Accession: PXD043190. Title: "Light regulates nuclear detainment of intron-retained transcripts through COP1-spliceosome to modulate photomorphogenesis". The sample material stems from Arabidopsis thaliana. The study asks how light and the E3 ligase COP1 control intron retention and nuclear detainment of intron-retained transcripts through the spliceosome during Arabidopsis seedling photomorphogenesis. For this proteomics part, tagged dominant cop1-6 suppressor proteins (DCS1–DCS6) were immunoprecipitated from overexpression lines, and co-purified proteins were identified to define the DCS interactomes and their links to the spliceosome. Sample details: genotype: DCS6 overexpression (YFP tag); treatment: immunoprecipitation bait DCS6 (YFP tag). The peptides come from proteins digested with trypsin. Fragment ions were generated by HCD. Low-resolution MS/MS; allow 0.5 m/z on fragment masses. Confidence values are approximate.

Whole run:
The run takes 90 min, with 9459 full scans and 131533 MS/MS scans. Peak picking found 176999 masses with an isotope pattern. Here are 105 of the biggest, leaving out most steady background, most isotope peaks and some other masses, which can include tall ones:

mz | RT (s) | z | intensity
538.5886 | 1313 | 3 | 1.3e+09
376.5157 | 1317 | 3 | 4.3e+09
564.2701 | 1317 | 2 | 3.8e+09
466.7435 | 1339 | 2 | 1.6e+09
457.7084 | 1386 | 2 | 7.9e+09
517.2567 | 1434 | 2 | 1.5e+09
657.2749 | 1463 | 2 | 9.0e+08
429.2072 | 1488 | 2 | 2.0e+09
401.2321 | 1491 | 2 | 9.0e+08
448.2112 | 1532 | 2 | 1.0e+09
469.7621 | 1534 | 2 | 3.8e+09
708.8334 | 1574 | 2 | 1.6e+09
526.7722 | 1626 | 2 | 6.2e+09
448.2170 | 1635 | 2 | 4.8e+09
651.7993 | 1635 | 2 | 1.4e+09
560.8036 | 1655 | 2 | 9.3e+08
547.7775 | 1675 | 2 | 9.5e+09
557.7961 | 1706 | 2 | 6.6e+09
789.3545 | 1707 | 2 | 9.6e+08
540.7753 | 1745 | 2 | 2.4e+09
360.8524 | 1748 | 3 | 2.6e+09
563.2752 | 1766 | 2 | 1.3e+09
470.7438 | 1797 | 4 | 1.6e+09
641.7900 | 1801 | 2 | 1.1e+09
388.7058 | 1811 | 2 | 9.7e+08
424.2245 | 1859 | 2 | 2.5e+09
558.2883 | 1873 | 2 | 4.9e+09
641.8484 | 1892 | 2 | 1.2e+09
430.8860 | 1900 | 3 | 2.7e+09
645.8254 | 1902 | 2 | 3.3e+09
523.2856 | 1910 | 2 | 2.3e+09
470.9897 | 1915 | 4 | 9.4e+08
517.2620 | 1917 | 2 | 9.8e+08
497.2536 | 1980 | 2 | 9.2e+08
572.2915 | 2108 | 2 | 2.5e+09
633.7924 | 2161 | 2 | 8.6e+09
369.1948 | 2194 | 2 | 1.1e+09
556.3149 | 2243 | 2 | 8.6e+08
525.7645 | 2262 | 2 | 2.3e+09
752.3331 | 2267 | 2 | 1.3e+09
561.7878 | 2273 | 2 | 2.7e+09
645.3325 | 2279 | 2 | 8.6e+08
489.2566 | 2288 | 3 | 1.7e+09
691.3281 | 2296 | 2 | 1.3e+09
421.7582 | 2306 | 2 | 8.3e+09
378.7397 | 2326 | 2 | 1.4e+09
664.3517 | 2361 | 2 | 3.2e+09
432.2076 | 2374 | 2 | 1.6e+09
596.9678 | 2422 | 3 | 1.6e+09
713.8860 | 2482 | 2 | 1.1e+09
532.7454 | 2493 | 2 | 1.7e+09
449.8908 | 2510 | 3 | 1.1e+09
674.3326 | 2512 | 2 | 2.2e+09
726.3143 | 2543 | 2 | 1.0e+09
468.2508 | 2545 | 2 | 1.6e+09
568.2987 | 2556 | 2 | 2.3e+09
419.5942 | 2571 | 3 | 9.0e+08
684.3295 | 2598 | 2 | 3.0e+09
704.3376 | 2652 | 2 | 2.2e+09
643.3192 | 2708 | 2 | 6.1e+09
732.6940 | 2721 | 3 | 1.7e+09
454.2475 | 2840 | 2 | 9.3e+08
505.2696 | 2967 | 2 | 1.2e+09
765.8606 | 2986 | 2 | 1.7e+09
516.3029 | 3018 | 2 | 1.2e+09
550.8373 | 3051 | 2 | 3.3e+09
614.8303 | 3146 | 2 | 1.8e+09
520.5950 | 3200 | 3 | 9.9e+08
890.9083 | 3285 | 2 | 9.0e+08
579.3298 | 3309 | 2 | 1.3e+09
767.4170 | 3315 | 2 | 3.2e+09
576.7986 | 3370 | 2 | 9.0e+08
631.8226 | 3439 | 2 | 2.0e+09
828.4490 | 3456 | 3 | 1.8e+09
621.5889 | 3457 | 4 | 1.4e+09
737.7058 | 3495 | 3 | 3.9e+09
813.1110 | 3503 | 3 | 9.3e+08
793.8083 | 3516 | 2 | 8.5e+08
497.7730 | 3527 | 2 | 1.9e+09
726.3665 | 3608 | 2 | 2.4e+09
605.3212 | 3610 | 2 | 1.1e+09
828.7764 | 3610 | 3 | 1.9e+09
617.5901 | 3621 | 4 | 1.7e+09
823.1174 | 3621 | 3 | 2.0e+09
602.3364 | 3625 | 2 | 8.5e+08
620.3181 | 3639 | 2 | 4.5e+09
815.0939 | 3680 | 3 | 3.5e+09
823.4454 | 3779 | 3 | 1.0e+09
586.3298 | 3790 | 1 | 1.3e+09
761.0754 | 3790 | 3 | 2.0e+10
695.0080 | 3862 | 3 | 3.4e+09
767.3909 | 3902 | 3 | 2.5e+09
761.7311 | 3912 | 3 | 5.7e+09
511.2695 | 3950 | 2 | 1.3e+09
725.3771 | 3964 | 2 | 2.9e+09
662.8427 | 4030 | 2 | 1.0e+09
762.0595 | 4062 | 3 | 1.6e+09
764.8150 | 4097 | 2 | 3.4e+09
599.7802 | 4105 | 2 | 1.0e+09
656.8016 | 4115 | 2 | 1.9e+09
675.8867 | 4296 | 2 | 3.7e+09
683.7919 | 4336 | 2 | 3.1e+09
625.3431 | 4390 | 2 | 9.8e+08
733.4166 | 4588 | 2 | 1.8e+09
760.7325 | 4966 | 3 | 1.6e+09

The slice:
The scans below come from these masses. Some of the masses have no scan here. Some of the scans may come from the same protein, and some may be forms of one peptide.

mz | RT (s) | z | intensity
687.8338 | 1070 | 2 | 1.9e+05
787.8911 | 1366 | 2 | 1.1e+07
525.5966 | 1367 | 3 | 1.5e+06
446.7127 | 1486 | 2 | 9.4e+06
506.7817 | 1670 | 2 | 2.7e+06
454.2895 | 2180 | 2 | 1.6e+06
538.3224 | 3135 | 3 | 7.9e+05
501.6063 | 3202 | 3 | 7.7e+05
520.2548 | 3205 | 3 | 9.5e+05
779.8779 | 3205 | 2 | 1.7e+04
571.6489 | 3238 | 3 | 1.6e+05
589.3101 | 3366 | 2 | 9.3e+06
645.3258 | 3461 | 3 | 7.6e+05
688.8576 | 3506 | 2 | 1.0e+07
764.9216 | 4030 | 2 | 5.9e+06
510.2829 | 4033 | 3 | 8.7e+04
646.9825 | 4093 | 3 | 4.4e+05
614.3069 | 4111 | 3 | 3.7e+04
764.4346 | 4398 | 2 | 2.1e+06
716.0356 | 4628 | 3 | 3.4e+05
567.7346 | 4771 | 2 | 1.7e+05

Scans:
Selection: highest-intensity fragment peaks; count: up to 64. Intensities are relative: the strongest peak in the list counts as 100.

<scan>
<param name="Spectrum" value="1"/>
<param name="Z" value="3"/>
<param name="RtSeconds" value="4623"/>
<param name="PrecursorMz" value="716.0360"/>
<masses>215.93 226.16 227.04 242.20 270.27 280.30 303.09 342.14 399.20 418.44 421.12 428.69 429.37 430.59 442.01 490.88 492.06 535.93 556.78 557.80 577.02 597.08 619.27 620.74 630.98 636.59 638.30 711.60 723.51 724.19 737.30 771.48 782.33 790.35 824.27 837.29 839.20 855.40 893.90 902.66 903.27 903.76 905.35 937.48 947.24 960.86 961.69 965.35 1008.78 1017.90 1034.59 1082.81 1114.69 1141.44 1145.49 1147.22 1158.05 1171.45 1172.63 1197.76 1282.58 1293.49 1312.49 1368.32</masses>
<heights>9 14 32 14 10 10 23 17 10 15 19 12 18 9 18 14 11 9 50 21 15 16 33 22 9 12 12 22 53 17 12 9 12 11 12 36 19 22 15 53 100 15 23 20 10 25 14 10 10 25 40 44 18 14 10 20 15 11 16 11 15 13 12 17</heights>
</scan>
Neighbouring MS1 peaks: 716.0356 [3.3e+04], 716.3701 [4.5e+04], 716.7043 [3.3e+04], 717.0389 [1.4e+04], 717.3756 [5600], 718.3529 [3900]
Shortlist:
  LLDPIREQFPTISFADFH - high, 99%
Fragment annotation:
303.09,y2
723.51,y6
937.48,y8
1034.59,y9
903.27,y15++
960.86,y16++
227.04,b2
342.14,b3
837.29,b7
965.35,b8
556.78,b9++

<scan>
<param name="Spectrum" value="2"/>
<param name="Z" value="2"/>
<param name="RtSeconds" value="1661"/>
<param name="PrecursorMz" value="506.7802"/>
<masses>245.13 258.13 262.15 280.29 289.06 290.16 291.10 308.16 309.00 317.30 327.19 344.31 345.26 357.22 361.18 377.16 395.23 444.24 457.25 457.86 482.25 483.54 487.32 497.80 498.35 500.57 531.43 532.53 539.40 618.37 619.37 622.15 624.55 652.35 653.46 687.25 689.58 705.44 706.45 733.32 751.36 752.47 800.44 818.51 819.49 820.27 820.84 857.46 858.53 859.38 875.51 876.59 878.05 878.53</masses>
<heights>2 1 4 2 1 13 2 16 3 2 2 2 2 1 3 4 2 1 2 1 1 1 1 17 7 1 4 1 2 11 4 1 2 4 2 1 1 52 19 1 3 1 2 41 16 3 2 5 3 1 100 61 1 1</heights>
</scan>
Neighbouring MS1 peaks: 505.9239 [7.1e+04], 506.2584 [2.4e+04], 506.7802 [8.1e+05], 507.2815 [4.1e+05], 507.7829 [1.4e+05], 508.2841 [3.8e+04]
Shortlist:
  HGISSGLVSR - high, 99%
Fragment annotation:
262.15,y2
361.18,y3
531.43,y5
618.37,y6
705.44,y7
818.51,y8
875.51,y9
308.16,b3
652.35,b7
751.36,b8
245.13,y2-NH3
800.44,y8-H2O
857.46,y9-H2O
290.16,b3-H2O
377.16,b4-H2O
497.80,parent-H2O++
532.53,y5 13C
619.37,y6 13C
706.45,y7 13C
752.47,b8 13C
819.49,y8 13C
876.59,y9 13C

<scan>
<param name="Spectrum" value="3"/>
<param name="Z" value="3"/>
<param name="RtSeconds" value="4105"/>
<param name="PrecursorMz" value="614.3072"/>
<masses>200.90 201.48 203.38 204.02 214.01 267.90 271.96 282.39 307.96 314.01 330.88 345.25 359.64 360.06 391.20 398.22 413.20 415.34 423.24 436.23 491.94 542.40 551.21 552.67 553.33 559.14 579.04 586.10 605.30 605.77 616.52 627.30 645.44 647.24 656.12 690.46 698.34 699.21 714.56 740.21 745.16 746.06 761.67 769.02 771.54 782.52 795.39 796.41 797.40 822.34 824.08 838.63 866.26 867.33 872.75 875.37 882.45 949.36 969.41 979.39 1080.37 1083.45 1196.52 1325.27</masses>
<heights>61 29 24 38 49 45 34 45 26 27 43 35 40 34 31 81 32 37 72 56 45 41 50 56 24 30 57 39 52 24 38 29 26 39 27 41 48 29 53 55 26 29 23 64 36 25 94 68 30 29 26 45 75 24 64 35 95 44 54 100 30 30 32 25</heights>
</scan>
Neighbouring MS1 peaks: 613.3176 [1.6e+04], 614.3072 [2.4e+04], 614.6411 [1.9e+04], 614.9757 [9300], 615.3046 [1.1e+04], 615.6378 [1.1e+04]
Shortlist:
  SIITTENLSSPFDFNR - high, 99%
Fragment annotation:
436.23,y3
551.21,y4
698.34,y5
795.39,y6
882.45,y7
969.41,y8
1196.52,y10
415.34,b4
645.44,b6
627.30,b6-H2O

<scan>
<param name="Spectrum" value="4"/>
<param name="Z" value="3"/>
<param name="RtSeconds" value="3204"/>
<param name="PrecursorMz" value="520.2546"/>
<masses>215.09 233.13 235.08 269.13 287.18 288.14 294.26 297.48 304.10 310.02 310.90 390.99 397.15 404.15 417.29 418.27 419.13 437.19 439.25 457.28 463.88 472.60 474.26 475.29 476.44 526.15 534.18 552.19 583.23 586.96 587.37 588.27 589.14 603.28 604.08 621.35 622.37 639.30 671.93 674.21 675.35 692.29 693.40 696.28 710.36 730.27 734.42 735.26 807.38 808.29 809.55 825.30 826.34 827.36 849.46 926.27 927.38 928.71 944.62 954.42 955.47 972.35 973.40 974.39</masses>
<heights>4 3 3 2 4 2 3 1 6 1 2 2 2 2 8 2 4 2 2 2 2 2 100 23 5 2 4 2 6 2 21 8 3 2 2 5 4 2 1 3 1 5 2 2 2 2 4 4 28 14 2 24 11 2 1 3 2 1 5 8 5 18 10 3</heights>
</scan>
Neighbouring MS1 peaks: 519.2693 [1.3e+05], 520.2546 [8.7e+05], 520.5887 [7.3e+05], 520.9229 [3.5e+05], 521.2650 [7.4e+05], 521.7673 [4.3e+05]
Shortlist:
  ELGHDSADFLGIER - high, 99%
Fragment annotation:
304.10,y2
417.29,y3
474.26,y4
587.37,y5
294.26,y5++
734.42,y6
849.46,y7
552.19,b5
639.30,b6
825.30,b8
972.35,b9
287.18,y2-NH3
457.28,y4-NH3
692.29,b7-H2O
807.38,b8-H2O
954.42,b9-H2O
215.09,a2
418.27,y3 13C
475.29,y4 13C
588.27,y5 13C
693.40,b7-H2O 13C
808.29,b8-H2O 13C
826.34,b8 13C
955.47,b9-H2O 13C
973.40,b9 13C

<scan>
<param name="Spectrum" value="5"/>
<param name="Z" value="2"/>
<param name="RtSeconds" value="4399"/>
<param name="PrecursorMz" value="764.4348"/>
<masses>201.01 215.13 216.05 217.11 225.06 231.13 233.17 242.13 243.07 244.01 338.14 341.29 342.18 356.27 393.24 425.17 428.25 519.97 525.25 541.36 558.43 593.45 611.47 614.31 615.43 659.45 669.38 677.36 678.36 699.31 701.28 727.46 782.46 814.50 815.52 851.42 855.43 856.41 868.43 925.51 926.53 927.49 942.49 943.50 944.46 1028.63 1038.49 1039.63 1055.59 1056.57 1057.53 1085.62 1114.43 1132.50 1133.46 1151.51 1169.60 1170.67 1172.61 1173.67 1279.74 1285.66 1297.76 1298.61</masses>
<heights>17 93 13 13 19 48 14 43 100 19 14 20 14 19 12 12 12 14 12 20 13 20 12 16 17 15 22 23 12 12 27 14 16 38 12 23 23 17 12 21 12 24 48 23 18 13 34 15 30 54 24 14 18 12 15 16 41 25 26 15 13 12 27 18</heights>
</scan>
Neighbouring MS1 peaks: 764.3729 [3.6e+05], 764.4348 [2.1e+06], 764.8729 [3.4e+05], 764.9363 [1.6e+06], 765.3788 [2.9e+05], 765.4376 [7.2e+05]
Shortlist:
  ELLSGEKEGLLQLV - high, 99%
Fragment annotation:
231.13,y2
1028.63,y9
1085.62,y10
1172.61,y11
1285.66,y12
243.07,b2
356.27,b3
1056.57,b10
1169.60,b11
1297.76,b12
225.06,b2-H2O
338.14,b3-H2O
425.17,b4-H2O
868.43,b8-H2O
925.51,b9-H2O
1038.49,b10-H2O
1151.51,b11-H2O
1279.74,b12-H2O
215.13,a2
926.53,b9-H2O 13C
1039.63,b10-H2O 13C
1057.53,b10 13C
1170.67,b11 13C
1173.67,y11 13C
1298.61,b12 13C

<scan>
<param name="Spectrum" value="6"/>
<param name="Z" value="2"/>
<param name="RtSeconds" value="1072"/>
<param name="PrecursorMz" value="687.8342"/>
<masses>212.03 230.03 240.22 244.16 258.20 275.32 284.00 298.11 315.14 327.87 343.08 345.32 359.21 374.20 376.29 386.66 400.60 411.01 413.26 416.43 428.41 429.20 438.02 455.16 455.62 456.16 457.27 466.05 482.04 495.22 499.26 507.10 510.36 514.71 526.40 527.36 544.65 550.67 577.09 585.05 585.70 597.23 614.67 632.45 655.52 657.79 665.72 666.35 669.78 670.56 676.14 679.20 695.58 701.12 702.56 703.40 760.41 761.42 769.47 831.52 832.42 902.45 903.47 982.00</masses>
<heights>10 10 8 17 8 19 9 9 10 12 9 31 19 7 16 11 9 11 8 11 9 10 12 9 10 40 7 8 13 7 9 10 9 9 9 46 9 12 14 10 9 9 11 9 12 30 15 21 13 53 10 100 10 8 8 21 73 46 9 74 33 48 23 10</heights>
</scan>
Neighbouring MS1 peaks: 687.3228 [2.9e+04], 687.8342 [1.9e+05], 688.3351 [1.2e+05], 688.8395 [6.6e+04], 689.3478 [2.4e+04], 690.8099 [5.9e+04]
Shortlist:
  QTDQAAGAGQATQK - high, 99%
Fragment annotation:
275.32,y2
376.29,y3
632.45,y6
703.40,y7
760.41,y8
831.52,y9
416.43,y9++
902.45,y10
230.03,b2
345.32,b3
258.20,y2-NH3
359.21,y3-NH3
212.03,b2-H2O
455.16,b4-H2O
456.16,b4-NH3
526.40,b5-H2O
527.36,b5-NH3
597.23,b6-H2O
679.20,parent-H2O++
457.27,b4-NH3 13C
761.42,y8 13C
832.42,y9 13C
903.47,y10 13C

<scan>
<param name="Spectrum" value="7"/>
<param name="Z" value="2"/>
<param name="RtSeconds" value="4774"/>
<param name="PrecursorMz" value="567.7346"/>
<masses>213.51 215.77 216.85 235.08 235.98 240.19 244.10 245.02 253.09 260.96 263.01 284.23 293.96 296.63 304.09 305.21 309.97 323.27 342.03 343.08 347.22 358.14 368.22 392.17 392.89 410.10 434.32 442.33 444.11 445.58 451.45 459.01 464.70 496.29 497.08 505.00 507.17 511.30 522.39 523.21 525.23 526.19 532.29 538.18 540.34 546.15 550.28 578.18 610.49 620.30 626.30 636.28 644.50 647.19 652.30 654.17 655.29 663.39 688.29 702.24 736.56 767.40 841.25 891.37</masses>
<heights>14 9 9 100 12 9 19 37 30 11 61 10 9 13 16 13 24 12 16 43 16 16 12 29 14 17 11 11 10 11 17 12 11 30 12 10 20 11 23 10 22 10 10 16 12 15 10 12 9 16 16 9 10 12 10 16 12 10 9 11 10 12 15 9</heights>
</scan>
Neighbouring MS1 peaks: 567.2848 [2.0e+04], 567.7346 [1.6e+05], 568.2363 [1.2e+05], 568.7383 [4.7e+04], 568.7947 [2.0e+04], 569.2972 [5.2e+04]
Shortlist:
  DFFDEIDAY - high, 99%
Fragment annotation:
253.09,y2
368.22,y3
263.01,b2
410.10,b3
525.23,b4
654.17,b5
245.02,b2-H2O
392.17,b3-H2O
507.17,b4-H2O
235.08,a2
526.19,b4 13C

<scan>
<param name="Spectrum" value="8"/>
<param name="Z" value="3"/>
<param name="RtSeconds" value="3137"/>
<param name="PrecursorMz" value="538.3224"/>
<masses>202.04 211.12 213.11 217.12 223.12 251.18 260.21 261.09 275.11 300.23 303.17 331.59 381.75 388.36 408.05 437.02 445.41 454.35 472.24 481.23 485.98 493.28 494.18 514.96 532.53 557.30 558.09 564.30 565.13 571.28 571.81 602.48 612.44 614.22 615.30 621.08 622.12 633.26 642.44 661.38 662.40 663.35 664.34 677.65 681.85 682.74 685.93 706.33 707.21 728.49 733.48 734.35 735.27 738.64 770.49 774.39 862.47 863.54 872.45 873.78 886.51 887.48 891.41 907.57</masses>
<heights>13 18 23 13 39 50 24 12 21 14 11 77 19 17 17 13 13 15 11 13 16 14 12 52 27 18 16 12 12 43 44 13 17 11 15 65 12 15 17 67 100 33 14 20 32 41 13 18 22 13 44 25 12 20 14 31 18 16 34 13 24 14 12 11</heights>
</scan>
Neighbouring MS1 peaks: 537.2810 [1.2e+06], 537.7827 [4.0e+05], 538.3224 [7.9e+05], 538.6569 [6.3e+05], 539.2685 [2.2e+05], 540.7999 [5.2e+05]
Shortlist:
  HLALEAAHQGIVLLK - high, 99%
Fragment annotation:
260.21,y2
472.24,y4
642.44,y6
770.49,y7
907.57,y8
681.85,y13++
738.64,y14++
251.18,b2
564.30,b5
706.33,b7
514.96,b10++
571.81,b11++
621.08,b12++
677.65,b13++
223.12,a2
454.35,y8++ or y4-H2O
532.53,parent-H2O+++

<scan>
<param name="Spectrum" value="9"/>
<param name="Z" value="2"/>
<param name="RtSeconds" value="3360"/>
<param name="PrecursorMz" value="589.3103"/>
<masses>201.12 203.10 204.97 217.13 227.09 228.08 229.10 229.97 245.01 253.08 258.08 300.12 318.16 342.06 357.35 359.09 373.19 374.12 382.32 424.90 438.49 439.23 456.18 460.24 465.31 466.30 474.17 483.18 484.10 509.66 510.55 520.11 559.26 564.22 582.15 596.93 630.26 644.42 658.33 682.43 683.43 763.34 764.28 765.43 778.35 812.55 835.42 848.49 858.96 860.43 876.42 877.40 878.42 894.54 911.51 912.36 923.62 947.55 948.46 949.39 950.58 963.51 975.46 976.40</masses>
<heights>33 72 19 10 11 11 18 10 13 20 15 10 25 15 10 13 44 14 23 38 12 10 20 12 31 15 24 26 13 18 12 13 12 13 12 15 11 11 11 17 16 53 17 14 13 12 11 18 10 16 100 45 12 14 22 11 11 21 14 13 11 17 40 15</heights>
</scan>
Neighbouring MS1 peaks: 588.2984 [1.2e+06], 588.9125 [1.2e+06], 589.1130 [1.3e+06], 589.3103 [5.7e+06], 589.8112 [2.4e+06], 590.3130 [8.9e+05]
Shortlist:
  M[+15.9949]GLSDKDIVAL - high, 98%
Fragment annotation:
203.10,y2
658.33,y6
860.43,y8
204.97,b2
318.16,b3
520.11,b5
763.34,b7
876.42,b8
975.46,b9
300.12,b3-H2O
630.26,b6-H2O
764.28,b7 13C
877.40,b8 13C
976.40,b9 13C

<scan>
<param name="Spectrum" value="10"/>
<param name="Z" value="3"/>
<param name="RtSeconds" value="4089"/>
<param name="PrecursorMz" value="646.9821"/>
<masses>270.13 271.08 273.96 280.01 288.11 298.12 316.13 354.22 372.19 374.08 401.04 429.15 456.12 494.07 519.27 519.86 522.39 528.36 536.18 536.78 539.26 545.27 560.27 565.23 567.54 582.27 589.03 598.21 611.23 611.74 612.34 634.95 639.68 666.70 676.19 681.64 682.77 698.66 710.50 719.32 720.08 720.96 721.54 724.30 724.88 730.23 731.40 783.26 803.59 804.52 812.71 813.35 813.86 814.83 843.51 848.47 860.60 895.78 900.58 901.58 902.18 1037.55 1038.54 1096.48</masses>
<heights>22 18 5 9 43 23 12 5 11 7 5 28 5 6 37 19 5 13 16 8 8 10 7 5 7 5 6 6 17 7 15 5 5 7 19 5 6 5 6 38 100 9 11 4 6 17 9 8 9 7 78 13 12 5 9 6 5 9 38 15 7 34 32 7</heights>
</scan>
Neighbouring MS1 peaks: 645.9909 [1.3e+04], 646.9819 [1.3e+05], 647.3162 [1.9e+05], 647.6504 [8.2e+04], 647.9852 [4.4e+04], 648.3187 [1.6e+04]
Shortlist:
  EWWSEALHGISDVGPGAK - high, 99%
Fragment annotation:
372.19,y4
429.15,y5
528.36,y6
730.23,y8
843.51,y9
900.58,y10
1037.55,y11
519.27,y11++
611.23,y13++
676.19,y14++
719.32,y15++
812.71,y16++
316.13,b2
1096.48,b9
354.22,y4-H2O
803.59,y16-H2O++
298.12,b2-H2O
288.11,a2
731.40,y8 13C
901.58,y10 13C

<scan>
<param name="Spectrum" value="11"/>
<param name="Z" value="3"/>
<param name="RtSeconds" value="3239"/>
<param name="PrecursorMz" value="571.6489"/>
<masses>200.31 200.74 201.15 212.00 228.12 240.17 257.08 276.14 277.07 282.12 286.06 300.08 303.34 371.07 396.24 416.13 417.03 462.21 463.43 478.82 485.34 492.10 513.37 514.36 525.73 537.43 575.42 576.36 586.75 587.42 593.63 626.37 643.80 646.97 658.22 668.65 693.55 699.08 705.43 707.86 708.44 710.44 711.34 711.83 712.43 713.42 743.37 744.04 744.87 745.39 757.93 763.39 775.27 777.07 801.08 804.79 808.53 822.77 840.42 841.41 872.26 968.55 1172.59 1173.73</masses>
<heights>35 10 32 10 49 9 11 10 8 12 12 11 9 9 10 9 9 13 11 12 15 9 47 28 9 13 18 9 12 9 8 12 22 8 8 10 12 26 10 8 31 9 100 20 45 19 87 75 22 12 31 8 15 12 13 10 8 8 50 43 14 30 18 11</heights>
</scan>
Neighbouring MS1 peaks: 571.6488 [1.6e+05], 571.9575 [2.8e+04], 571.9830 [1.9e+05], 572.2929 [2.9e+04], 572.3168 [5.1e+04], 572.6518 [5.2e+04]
Shortlist:
  NLAELGFKEPTPIQR - high, 99%
Fragment annotation:
416.13,y3
513.37,y4
711.34,y6
840.42,y7
968.55,y8
1172.59,y10
586.75,y10++
707.86,y12++
743.37,y13++
228.12,b2
745.39,b7
282.12,b3-NH3
1173.73,y10 13C

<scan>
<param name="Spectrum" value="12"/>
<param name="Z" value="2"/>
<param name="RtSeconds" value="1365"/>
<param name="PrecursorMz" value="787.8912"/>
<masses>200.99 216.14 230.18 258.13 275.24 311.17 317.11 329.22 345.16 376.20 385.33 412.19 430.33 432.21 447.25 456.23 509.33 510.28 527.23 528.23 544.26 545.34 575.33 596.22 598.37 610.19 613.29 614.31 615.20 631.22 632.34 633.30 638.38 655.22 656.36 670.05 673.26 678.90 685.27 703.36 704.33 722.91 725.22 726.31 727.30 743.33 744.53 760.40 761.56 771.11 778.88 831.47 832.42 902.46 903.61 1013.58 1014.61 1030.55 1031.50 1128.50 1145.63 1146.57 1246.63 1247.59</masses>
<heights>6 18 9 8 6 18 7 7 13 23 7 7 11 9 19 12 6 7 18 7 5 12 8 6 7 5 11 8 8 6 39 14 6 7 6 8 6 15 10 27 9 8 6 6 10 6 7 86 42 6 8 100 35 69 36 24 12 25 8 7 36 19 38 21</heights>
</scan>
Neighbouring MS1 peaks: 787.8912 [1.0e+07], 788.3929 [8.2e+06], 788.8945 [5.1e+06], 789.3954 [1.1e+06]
Compared with scan 6, the neutral mass is about 200.11 Da heavier. The peaks in common include scan 6's y2, y3, y6, y7, y8, y9 and y10. Moved by the same mass: scan 6's b2 to 430.33 (b4 here), b3 to 545.34 (b5 here).
Shortlist:
  ISQTDQAAGAGQATQK - high, 99%
Fragment annotation:
275.24,y2
376.20,y3
447.25,y4
575.33,y5
632.34,y6
703.36,y7
760.40,y8
831.47,y9
902.46,y10
1030.55,y11
1145.63,y12
1246.63,y13
200.99,b2
329.22,b3
430.33,b4
545.34,b5
673.26,b6
744.53,b7
258.13,y2-NH3
685.27,y7-H2O
743.33,y8-NH3
1013.58,y11-NH3
678.90,y14-H2O++
311.17,b3-H2O
412.19,b4-H2O
527.23,b5-H2O
655.22,b6-H2O
726.31,b7-H2O
727.30,b7-NH3
778.88,parent-H2O++
633.30,y6 13C
704.33,y7 13C
761.56,y8 13C
832.42,y9 13C
903.61,y10 13C
1014.61,y11-NH3 13C
1031.50,y11 13C
1146.57,y12 13C
1247.59,y13 13C

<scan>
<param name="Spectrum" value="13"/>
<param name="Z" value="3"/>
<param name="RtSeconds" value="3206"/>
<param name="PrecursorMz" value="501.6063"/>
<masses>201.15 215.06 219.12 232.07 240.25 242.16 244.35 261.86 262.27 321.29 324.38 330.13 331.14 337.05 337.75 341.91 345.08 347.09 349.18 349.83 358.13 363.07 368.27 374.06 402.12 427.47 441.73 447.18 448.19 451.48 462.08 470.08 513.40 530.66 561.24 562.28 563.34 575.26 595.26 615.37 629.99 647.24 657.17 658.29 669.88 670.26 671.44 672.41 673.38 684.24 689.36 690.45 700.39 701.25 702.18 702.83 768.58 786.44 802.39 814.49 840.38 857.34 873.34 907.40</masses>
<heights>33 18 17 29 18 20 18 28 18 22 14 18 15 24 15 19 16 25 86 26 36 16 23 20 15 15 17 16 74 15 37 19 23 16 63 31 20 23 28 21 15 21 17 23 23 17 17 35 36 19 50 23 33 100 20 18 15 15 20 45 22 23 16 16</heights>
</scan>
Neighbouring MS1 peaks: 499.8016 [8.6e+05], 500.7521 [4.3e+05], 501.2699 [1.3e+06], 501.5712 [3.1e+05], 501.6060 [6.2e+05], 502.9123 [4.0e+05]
Shortlist:
  SGEKEGLLQLVSDK - high, 99%
Fragment annotation:
262.27,y2
349.18,y3
448.19,y4
561.24,y5
689.36,y6
802.39,y7
615.37,y11++
402.12,b4
701.25,b7
814.49,b8
562.28,y5 13C
690.45,y6 13C
702.18,b7 13C

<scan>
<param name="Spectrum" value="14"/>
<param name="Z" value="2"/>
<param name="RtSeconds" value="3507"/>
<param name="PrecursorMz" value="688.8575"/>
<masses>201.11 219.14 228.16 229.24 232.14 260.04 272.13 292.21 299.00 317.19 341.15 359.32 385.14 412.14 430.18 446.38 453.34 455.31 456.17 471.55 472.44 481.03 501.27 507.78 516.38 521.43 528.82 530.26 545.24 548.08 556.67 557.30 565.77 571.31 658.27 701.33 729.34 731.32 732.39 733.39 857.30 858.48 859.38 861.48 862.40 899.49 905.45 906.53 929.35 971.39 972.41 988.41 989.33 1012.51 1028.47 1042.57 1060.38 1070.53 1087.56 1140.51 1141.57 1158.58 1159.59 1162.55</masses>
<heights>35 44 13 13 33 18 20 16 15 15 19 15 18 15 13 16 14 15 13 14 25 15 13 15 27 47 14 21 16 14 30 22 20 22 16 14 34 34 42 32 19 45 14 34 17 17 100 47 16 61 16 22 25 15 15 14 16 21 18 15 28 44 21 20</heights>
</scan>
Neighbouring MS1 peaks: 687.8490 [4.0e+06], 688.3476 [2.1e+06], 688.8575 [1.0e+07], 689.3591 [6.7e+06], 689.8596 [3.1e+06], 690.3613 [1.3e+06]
Shortlist:
  QMGLSDKDIVALS - fairly high, 95%
Fragment annotation:
219.14,y2
260.04,b2
317.19,b3
430.18,b4
988.41,b9
1087.56,b10
1158.58,b11
272.13,y3-H2O
1042.57,y10-H2O
299.00,b3-H2O
412.14,b4-H2O
857.30,b8-H2O
1070.53,b10-NH3
1140.51,b11-H2O
1141.57,b11-NH3
232.14,a2
1159.59,b11 13C

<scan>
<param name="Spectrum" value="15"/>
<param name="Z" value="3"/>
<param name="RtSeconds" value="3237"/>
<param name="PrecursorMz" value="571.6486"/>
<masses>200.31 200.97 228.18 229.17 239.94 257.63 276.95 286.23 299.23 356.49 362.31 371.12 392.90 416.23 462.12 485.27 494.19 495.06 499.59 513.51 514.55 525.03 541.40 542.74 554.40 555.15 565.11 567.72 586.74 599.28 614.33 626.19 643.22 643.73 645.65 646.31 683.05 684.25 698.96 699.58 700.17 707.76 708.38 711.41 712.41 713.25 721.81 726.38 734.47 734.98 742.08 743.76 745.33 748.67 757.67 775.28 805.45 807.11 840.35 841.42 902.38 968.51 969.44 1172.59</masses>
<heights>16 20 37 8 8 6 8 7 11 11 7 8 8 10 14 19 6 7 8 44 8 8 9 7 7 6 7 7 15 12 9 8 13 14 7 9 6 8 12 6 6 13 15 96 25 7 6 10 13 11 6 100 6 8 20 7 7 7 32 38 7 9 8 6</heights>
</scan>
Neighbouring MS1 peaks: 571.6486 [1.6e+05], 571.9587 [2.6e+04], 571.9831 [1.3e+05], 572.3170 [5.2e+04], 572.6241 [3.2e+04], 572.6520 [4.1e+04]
Same precursor as scan 11 and at about the same time. Recurring here: scan 11's y3, y4, y6, y7, y8, y10, y10++ and y13++.
Shortlist:
  NLAELGFKEPTPIQR - high, 99%
Fragment annotation:
416.23,y3
513.51,y4
614.33,y5
711.41,y6
356.49,y6++
840.35,y7
968.51,y8
485.27,y8++
1172.59,y10
586.74,y10++
643.73,y11++
708.38,y12++
743.76,y13++
228.18,b2
299.23,b3
745.33,b7
286.23,y2-NH3
698.96,y12-H2O++
734.47,y13-H2O++
541.40,b5 or b10-H2O++
514.55,y4 13C
712.41,y6 13C

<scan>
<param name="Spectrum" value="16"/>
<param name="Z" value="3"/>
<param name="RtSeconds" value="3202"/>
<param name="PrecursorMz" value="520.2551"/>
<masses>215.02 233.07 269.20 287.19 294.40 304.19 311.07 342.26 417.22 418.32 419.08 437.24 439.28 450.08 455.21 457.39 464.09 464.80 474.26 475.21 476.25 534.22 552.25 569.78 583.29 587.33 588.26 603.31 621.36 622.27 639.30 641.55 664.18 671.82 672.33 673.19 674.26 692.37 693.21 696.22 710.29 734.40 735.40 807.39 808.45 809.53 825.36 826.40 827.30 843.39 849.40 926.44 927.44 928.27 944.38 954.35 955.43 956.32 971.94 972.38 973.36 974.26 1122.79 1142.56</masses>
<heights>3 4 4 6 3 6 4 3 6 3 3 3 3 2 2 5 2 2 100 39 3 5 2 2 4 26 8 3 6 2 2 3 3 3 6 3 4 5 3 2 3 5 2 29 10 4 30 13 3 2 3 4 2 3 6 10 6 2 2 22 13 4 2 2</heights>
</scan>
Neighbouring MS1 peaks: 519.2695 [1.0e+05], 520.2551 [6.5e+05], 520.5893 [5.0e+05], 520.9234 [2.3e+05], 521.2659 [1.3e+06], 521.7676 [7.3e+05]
Same precursor as scan 4 and at about the same time. Shared peaks include scan 4's b8, b9, y2, y3, y4, y5, y6 and y7.
Shortlist:
  ELGHDSADFLGIER - high, 99%
Fragment annotation:
304.19,y2
417.22,y3
474.26,y4
587.33,y5
734.40,y6
849.40,y7
437.24,b4
552.25,b5
639.30,b6
710.29,b7
825.36,b8
972.38,b9
1142.56,b11
807.39,b8-H2O
954.35,b9-H2O
475.21,y4 13C
588.26,y5 13C
735.40,y6 13C
808.45,b8-H2O 13C
826.40,b8 13C
955.43,b9-H2O 13C
973.36,b9 13C

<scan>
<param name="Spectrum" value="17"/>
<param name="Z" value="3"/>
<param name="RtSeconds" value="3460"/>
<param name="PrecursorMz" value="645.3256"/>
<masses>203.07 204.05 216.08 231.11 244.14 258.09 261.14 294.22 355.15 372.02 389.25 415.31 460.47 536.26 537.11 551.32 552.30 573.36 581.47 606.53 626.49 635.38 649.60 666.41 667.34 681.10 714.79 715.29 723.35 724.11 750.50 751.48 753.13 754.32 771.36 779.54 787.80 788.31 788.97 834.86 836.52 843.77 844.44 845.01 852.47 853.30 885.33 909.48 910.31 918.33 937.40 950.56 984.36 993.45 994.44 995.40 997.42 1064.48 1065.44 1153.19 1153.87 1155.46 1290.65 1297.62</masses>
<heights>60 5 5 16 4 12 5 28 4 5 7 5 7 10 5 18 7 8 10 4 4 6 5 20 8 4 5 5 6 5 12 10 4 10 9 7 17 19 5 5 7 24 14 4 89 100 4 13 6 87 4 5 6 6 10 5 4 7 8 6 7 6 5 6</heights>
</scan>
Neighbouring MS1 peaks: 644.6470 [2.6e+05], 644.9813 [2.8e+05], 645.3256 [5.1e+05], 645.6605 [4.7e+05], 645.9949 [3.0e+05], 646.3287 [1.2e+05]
Shortlist:
  VMEERPLENGLDSGIFK - high, 99%
Fragment annotation:
294.22,y2
551.32,y5
666.41,y6
779.54,y7
836.52,y8
950.56,y9
723.35,y13++
788.31,y14++
852.47,y15++
918.33,y16++
231.11,b2
1155.46,b10
389.25,y3-H2O
203.07,a2
552.30,y5 13C
667.34,y6 13C

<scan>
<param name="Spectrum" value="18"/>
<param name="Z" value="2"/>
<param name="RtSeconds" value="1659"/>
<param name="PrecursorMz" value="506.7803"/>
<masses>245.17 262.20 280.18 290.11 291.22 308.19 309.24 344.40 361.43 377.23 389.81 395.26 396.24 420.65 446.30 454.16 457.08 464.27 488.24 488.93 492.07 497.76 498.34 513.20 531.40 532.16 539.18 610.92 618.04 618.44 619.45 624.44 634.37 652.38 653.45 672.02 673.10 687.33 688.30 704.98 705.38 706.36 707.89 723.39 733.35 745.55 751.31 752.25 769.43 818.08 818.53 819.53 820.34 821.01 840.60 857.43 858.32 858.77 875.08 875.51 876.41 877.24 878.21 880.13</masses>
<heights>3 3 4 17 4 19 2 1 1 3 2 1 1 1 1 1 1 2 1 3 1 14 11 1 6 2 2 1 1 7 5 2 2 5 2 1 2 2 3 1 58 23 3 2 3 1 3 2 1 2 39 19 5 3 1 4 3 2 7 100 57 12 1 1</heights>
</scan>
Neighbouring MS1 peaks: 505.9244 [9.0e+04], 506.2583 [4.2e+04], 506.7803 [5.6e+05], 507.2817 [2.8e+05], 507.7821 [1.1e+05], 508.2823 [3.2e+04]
The same precursor as scan 2 and at about the same time. Shared peaks include scan 2's b7, b8, y2, y5, y6, y7, y8 and y9.
Shortlist:
  HGISSGLVSR - high, 99%
Fragment annotation:
262.20,y2
531.40,y5
618.44,y6
705.38,y7
818.53,y8
875.51,y9
308.19,b3
539.18,b6
652.38,b7
751.31,b8
245.17,y2-NH3
687.33,y7-H2O
688.30,y7-NH3
857.43,y9-H2O
290.11,b3-H2O
377.23,b4-H2O
733.35,b8-H2O
280.18,a3
624.44,a7
497.76,parent-H2O++
653.45,b7 13C
706.36,y7 13C
819.53,y8 13C
858.32,y9-H2O 13C
876.41,y9 13C

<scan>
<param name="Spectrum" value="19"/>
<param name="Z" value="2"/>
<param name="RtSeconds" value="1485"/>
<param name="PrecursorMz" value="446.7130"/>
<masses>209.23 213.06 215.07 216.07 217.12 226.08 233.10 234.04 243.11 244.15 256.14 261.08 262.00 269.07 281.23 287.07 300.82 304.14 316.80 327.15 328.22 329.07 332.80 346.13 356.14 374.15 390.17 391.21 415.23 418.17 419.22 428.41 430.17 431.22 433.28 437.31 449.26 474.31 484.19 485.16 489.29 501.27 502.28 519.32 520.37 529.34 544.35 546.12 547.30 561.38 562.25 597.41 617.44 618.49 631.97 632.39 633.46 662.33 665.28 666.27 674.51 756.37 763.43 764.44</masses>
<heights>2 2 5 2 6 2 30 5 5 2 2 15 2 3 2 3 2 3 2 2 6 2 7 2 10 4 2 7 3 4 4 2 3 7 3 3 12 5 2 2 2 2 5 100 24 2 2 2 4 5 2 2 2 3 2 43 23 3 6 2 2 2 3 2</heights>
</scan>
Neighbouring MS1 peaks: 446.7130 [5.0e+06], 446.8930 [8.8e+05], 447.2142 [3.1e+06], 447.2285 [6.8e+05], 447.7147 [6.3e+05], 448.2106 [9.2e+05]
Shortlist:
  EMLGSGGNK - fairly high, 85%
  EMIAGSER - very low, 5%
Fragment annotation under the best match:
519.32,y6
632.39,y7
763.43,y8
261.08,b2
374.15,b3
431.22,b4
502.28,y6-NH3
356.14,b3-H2O
233.10,a2
547.30,a6
520.37,y6 13C
633.46,y7 13C

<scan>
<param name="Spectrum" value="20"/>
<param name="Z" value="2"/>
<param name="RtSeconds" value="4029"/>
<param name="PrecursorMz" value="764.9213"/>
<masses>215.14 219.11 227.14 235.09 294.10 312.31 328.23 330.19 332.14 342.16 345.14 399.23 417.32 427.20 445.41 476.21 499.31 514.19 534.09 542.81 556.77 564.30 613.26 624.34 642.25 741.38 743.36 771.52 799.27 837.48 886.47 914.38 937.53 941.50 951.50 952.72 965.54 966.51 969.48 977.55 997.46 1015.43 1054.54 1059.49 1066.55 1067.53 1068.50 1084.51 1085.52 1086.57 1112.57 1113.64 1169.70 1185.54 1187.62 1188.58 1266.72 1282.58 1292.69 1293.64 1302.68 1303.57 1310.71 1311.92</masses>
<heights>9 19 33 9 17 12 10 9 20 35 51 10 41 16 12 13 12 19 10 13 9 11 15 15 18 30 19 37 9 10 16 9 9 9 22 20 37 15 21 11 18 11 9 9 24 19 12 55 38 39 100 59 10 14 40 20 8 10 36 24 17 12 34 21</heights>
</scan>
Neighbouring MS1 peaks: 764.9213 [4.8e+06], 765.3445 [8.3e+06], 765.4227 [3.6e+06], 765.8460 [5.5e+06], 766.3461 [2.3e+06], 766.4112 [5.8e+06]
Relative to scan 1, the neutral mass is about 617.26 Da lighter. Recurring here: scan 1's b2, b3, b7 and b8. Shifted by that mass: scan 1's y9 to 417.32 (y4 here).
Shortlist:
  LLDPIREQFPTIS - high, 99%
Fragment annotation:
219.11,y2
417.32,y4
564.30,y5
977.55,y8
1187.62,y10
1302.68,y11
227.14,b2
342.16,b3
837.48,b7
965.54,b8
1112.57,b9
1310.71,b11
399.23,y4-H2O
1292.69,b11-H2O
937.53,a8
966.51,b8 13C
1113.64,b9 13C
1188.58,y10 13C
1303.57,y11 13C

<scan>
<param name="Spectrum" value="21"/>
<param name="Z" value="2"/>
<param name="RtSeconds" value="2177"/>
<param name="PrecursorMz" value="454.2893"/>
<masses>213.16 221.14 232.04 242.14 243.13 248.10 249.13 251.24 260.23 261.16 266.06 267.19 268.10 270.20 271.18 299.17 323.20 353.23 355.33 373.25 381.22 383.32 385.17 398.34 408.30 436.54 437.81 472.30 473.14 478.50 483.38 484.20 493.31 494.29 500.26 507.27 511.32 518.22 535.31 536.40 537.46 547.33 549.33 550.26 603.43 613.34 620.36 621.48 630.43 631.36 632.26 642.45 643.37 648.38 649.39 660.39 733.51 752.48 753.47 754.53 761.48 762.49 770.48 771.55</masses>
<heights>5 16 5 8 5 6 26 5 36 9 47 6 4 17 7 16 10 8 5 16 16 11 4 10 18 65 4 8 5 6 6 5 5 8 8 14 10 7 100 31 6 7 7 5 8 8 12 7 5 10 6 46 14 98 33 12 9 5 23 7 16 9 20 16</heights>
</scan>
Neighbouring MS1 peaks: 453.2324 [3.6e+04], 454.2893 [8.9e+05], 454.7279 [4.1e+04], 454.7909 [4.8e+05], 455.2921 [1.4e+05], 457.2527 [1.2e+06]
Relative to scan 8, the neutral mass is about 705.38 Da lighter. Recurring here: that scan's y2, y4, y6 and y7.
Shortlist:
  HQGIVLLK - high, 99%
Fragment annotation:
260.23,y2
373.25,y3
472.30,y4
642.45,y6
770.48,y7
266.06,b2
323.20,b3
535.31,b5
648.38,b6
761.48,b7
242.14,y2-H2O
355.33,y3-H2O
752.48,y7-H2O
753.47,y7-NH3
248.10,b2-H2O
249.13,b2-NH3
518.22,b5-NH3
630.43,b6-H2O
631.36,b6-NH3
507.27,a5
620.36,a6
733.51,a7
536.40,b5 13C
643.37,y6 13C
649.39,b6 13C
754.53,y7-NH3 13C
762.49,b7 13C

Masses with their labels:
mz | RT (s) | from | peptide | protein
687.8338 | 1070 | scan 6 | QTDQAAGAGQATQK | RABE1C
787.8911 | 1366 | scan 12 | ISQTDQAAGAGQATQK | RABE1C
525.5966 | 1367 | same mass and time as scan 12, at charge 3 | ISQTDQAAGAGQATQK | RABE1C
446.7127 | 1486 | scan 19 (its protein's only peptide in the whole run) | EMLGSGGNK | Uncharacterized protein (A0A5S9XXR8) (rests on one peptide)
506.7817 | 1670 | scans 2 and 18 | HGISSGLVSR | F4D11.180
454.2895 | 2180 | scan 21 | HQGIVLLK | BXL1
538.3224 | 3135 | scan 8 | HLALEAAHQGIVLLK | BXL1
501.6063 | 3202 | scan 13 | SGEKEGLLQLVSDK | APX1
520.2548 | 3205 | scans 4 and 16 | ELGHDSADFLGIER | F4D11.180
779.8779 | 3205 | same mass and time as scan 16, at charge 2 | ELGHDSADFLGIER | F4D11.180
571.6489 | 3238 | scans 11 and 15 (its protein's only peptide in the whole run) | NLAELGFKEPTPIQR | RH57 (rests on one peptide)
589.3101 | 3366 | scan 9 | M[+15.9949]GLSDKDIVAL | APX1 (or a close relative)
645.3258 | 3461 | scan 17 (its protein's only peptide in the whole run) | VMEERPLENGLDSGIFK | hypothetical protein (A0A384L859) (rests on one peptide)
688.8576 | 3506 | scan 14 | QMGLSDKDIVALS | APX1
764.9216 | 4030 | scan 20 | LLDPIREQFPTIS | APX1
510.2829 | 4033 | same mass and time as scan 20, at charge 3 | LLDPIREQFPTIS | APX1
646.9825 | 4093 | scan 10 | EWWSEALHGISDVGPGAK | BXL1
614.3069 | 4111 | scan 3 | SIITTENLSSPFDFNR | CML14
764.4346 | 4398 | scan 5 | ELLSGEKEGLLQLV | APX1
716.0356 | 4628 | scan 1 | LLDPIREQFPTISFADFH | APX1
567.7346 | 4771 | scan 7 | DFFDEIDAY | hypothetical protein (A0A7G2DWY6)

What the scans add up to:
- Scans 1, 5, 9, 13, 14 and 20: 6 peptides of L-ascorbate peroxidase 1, cytosolic (APX1, Q05431). These scans cover residues 80-97, 148-160 and 193-209 of its 250 residues. 1 of the peptides could also come from a close relative.
- Scans 2, 4, 16 and 18: 2 peptides of Enhancer of polycomb-like protein (F4D11.180, O65537). These scans cover residues 770-779 and 823-836 of its 1544 residues.
- Scans 6 and 12: 2 peptides of Ras-related protein RABE1c (RABE1C, P28186). These scans cover residues 195-210 of its 216 residues.
- Scans 8, 10 and 21: 3 peptides of Beta-D-xylosidase 1 (BXL1, Q9FGY1). These scans cover residues 92-109 and 390-404 of its 774 residues.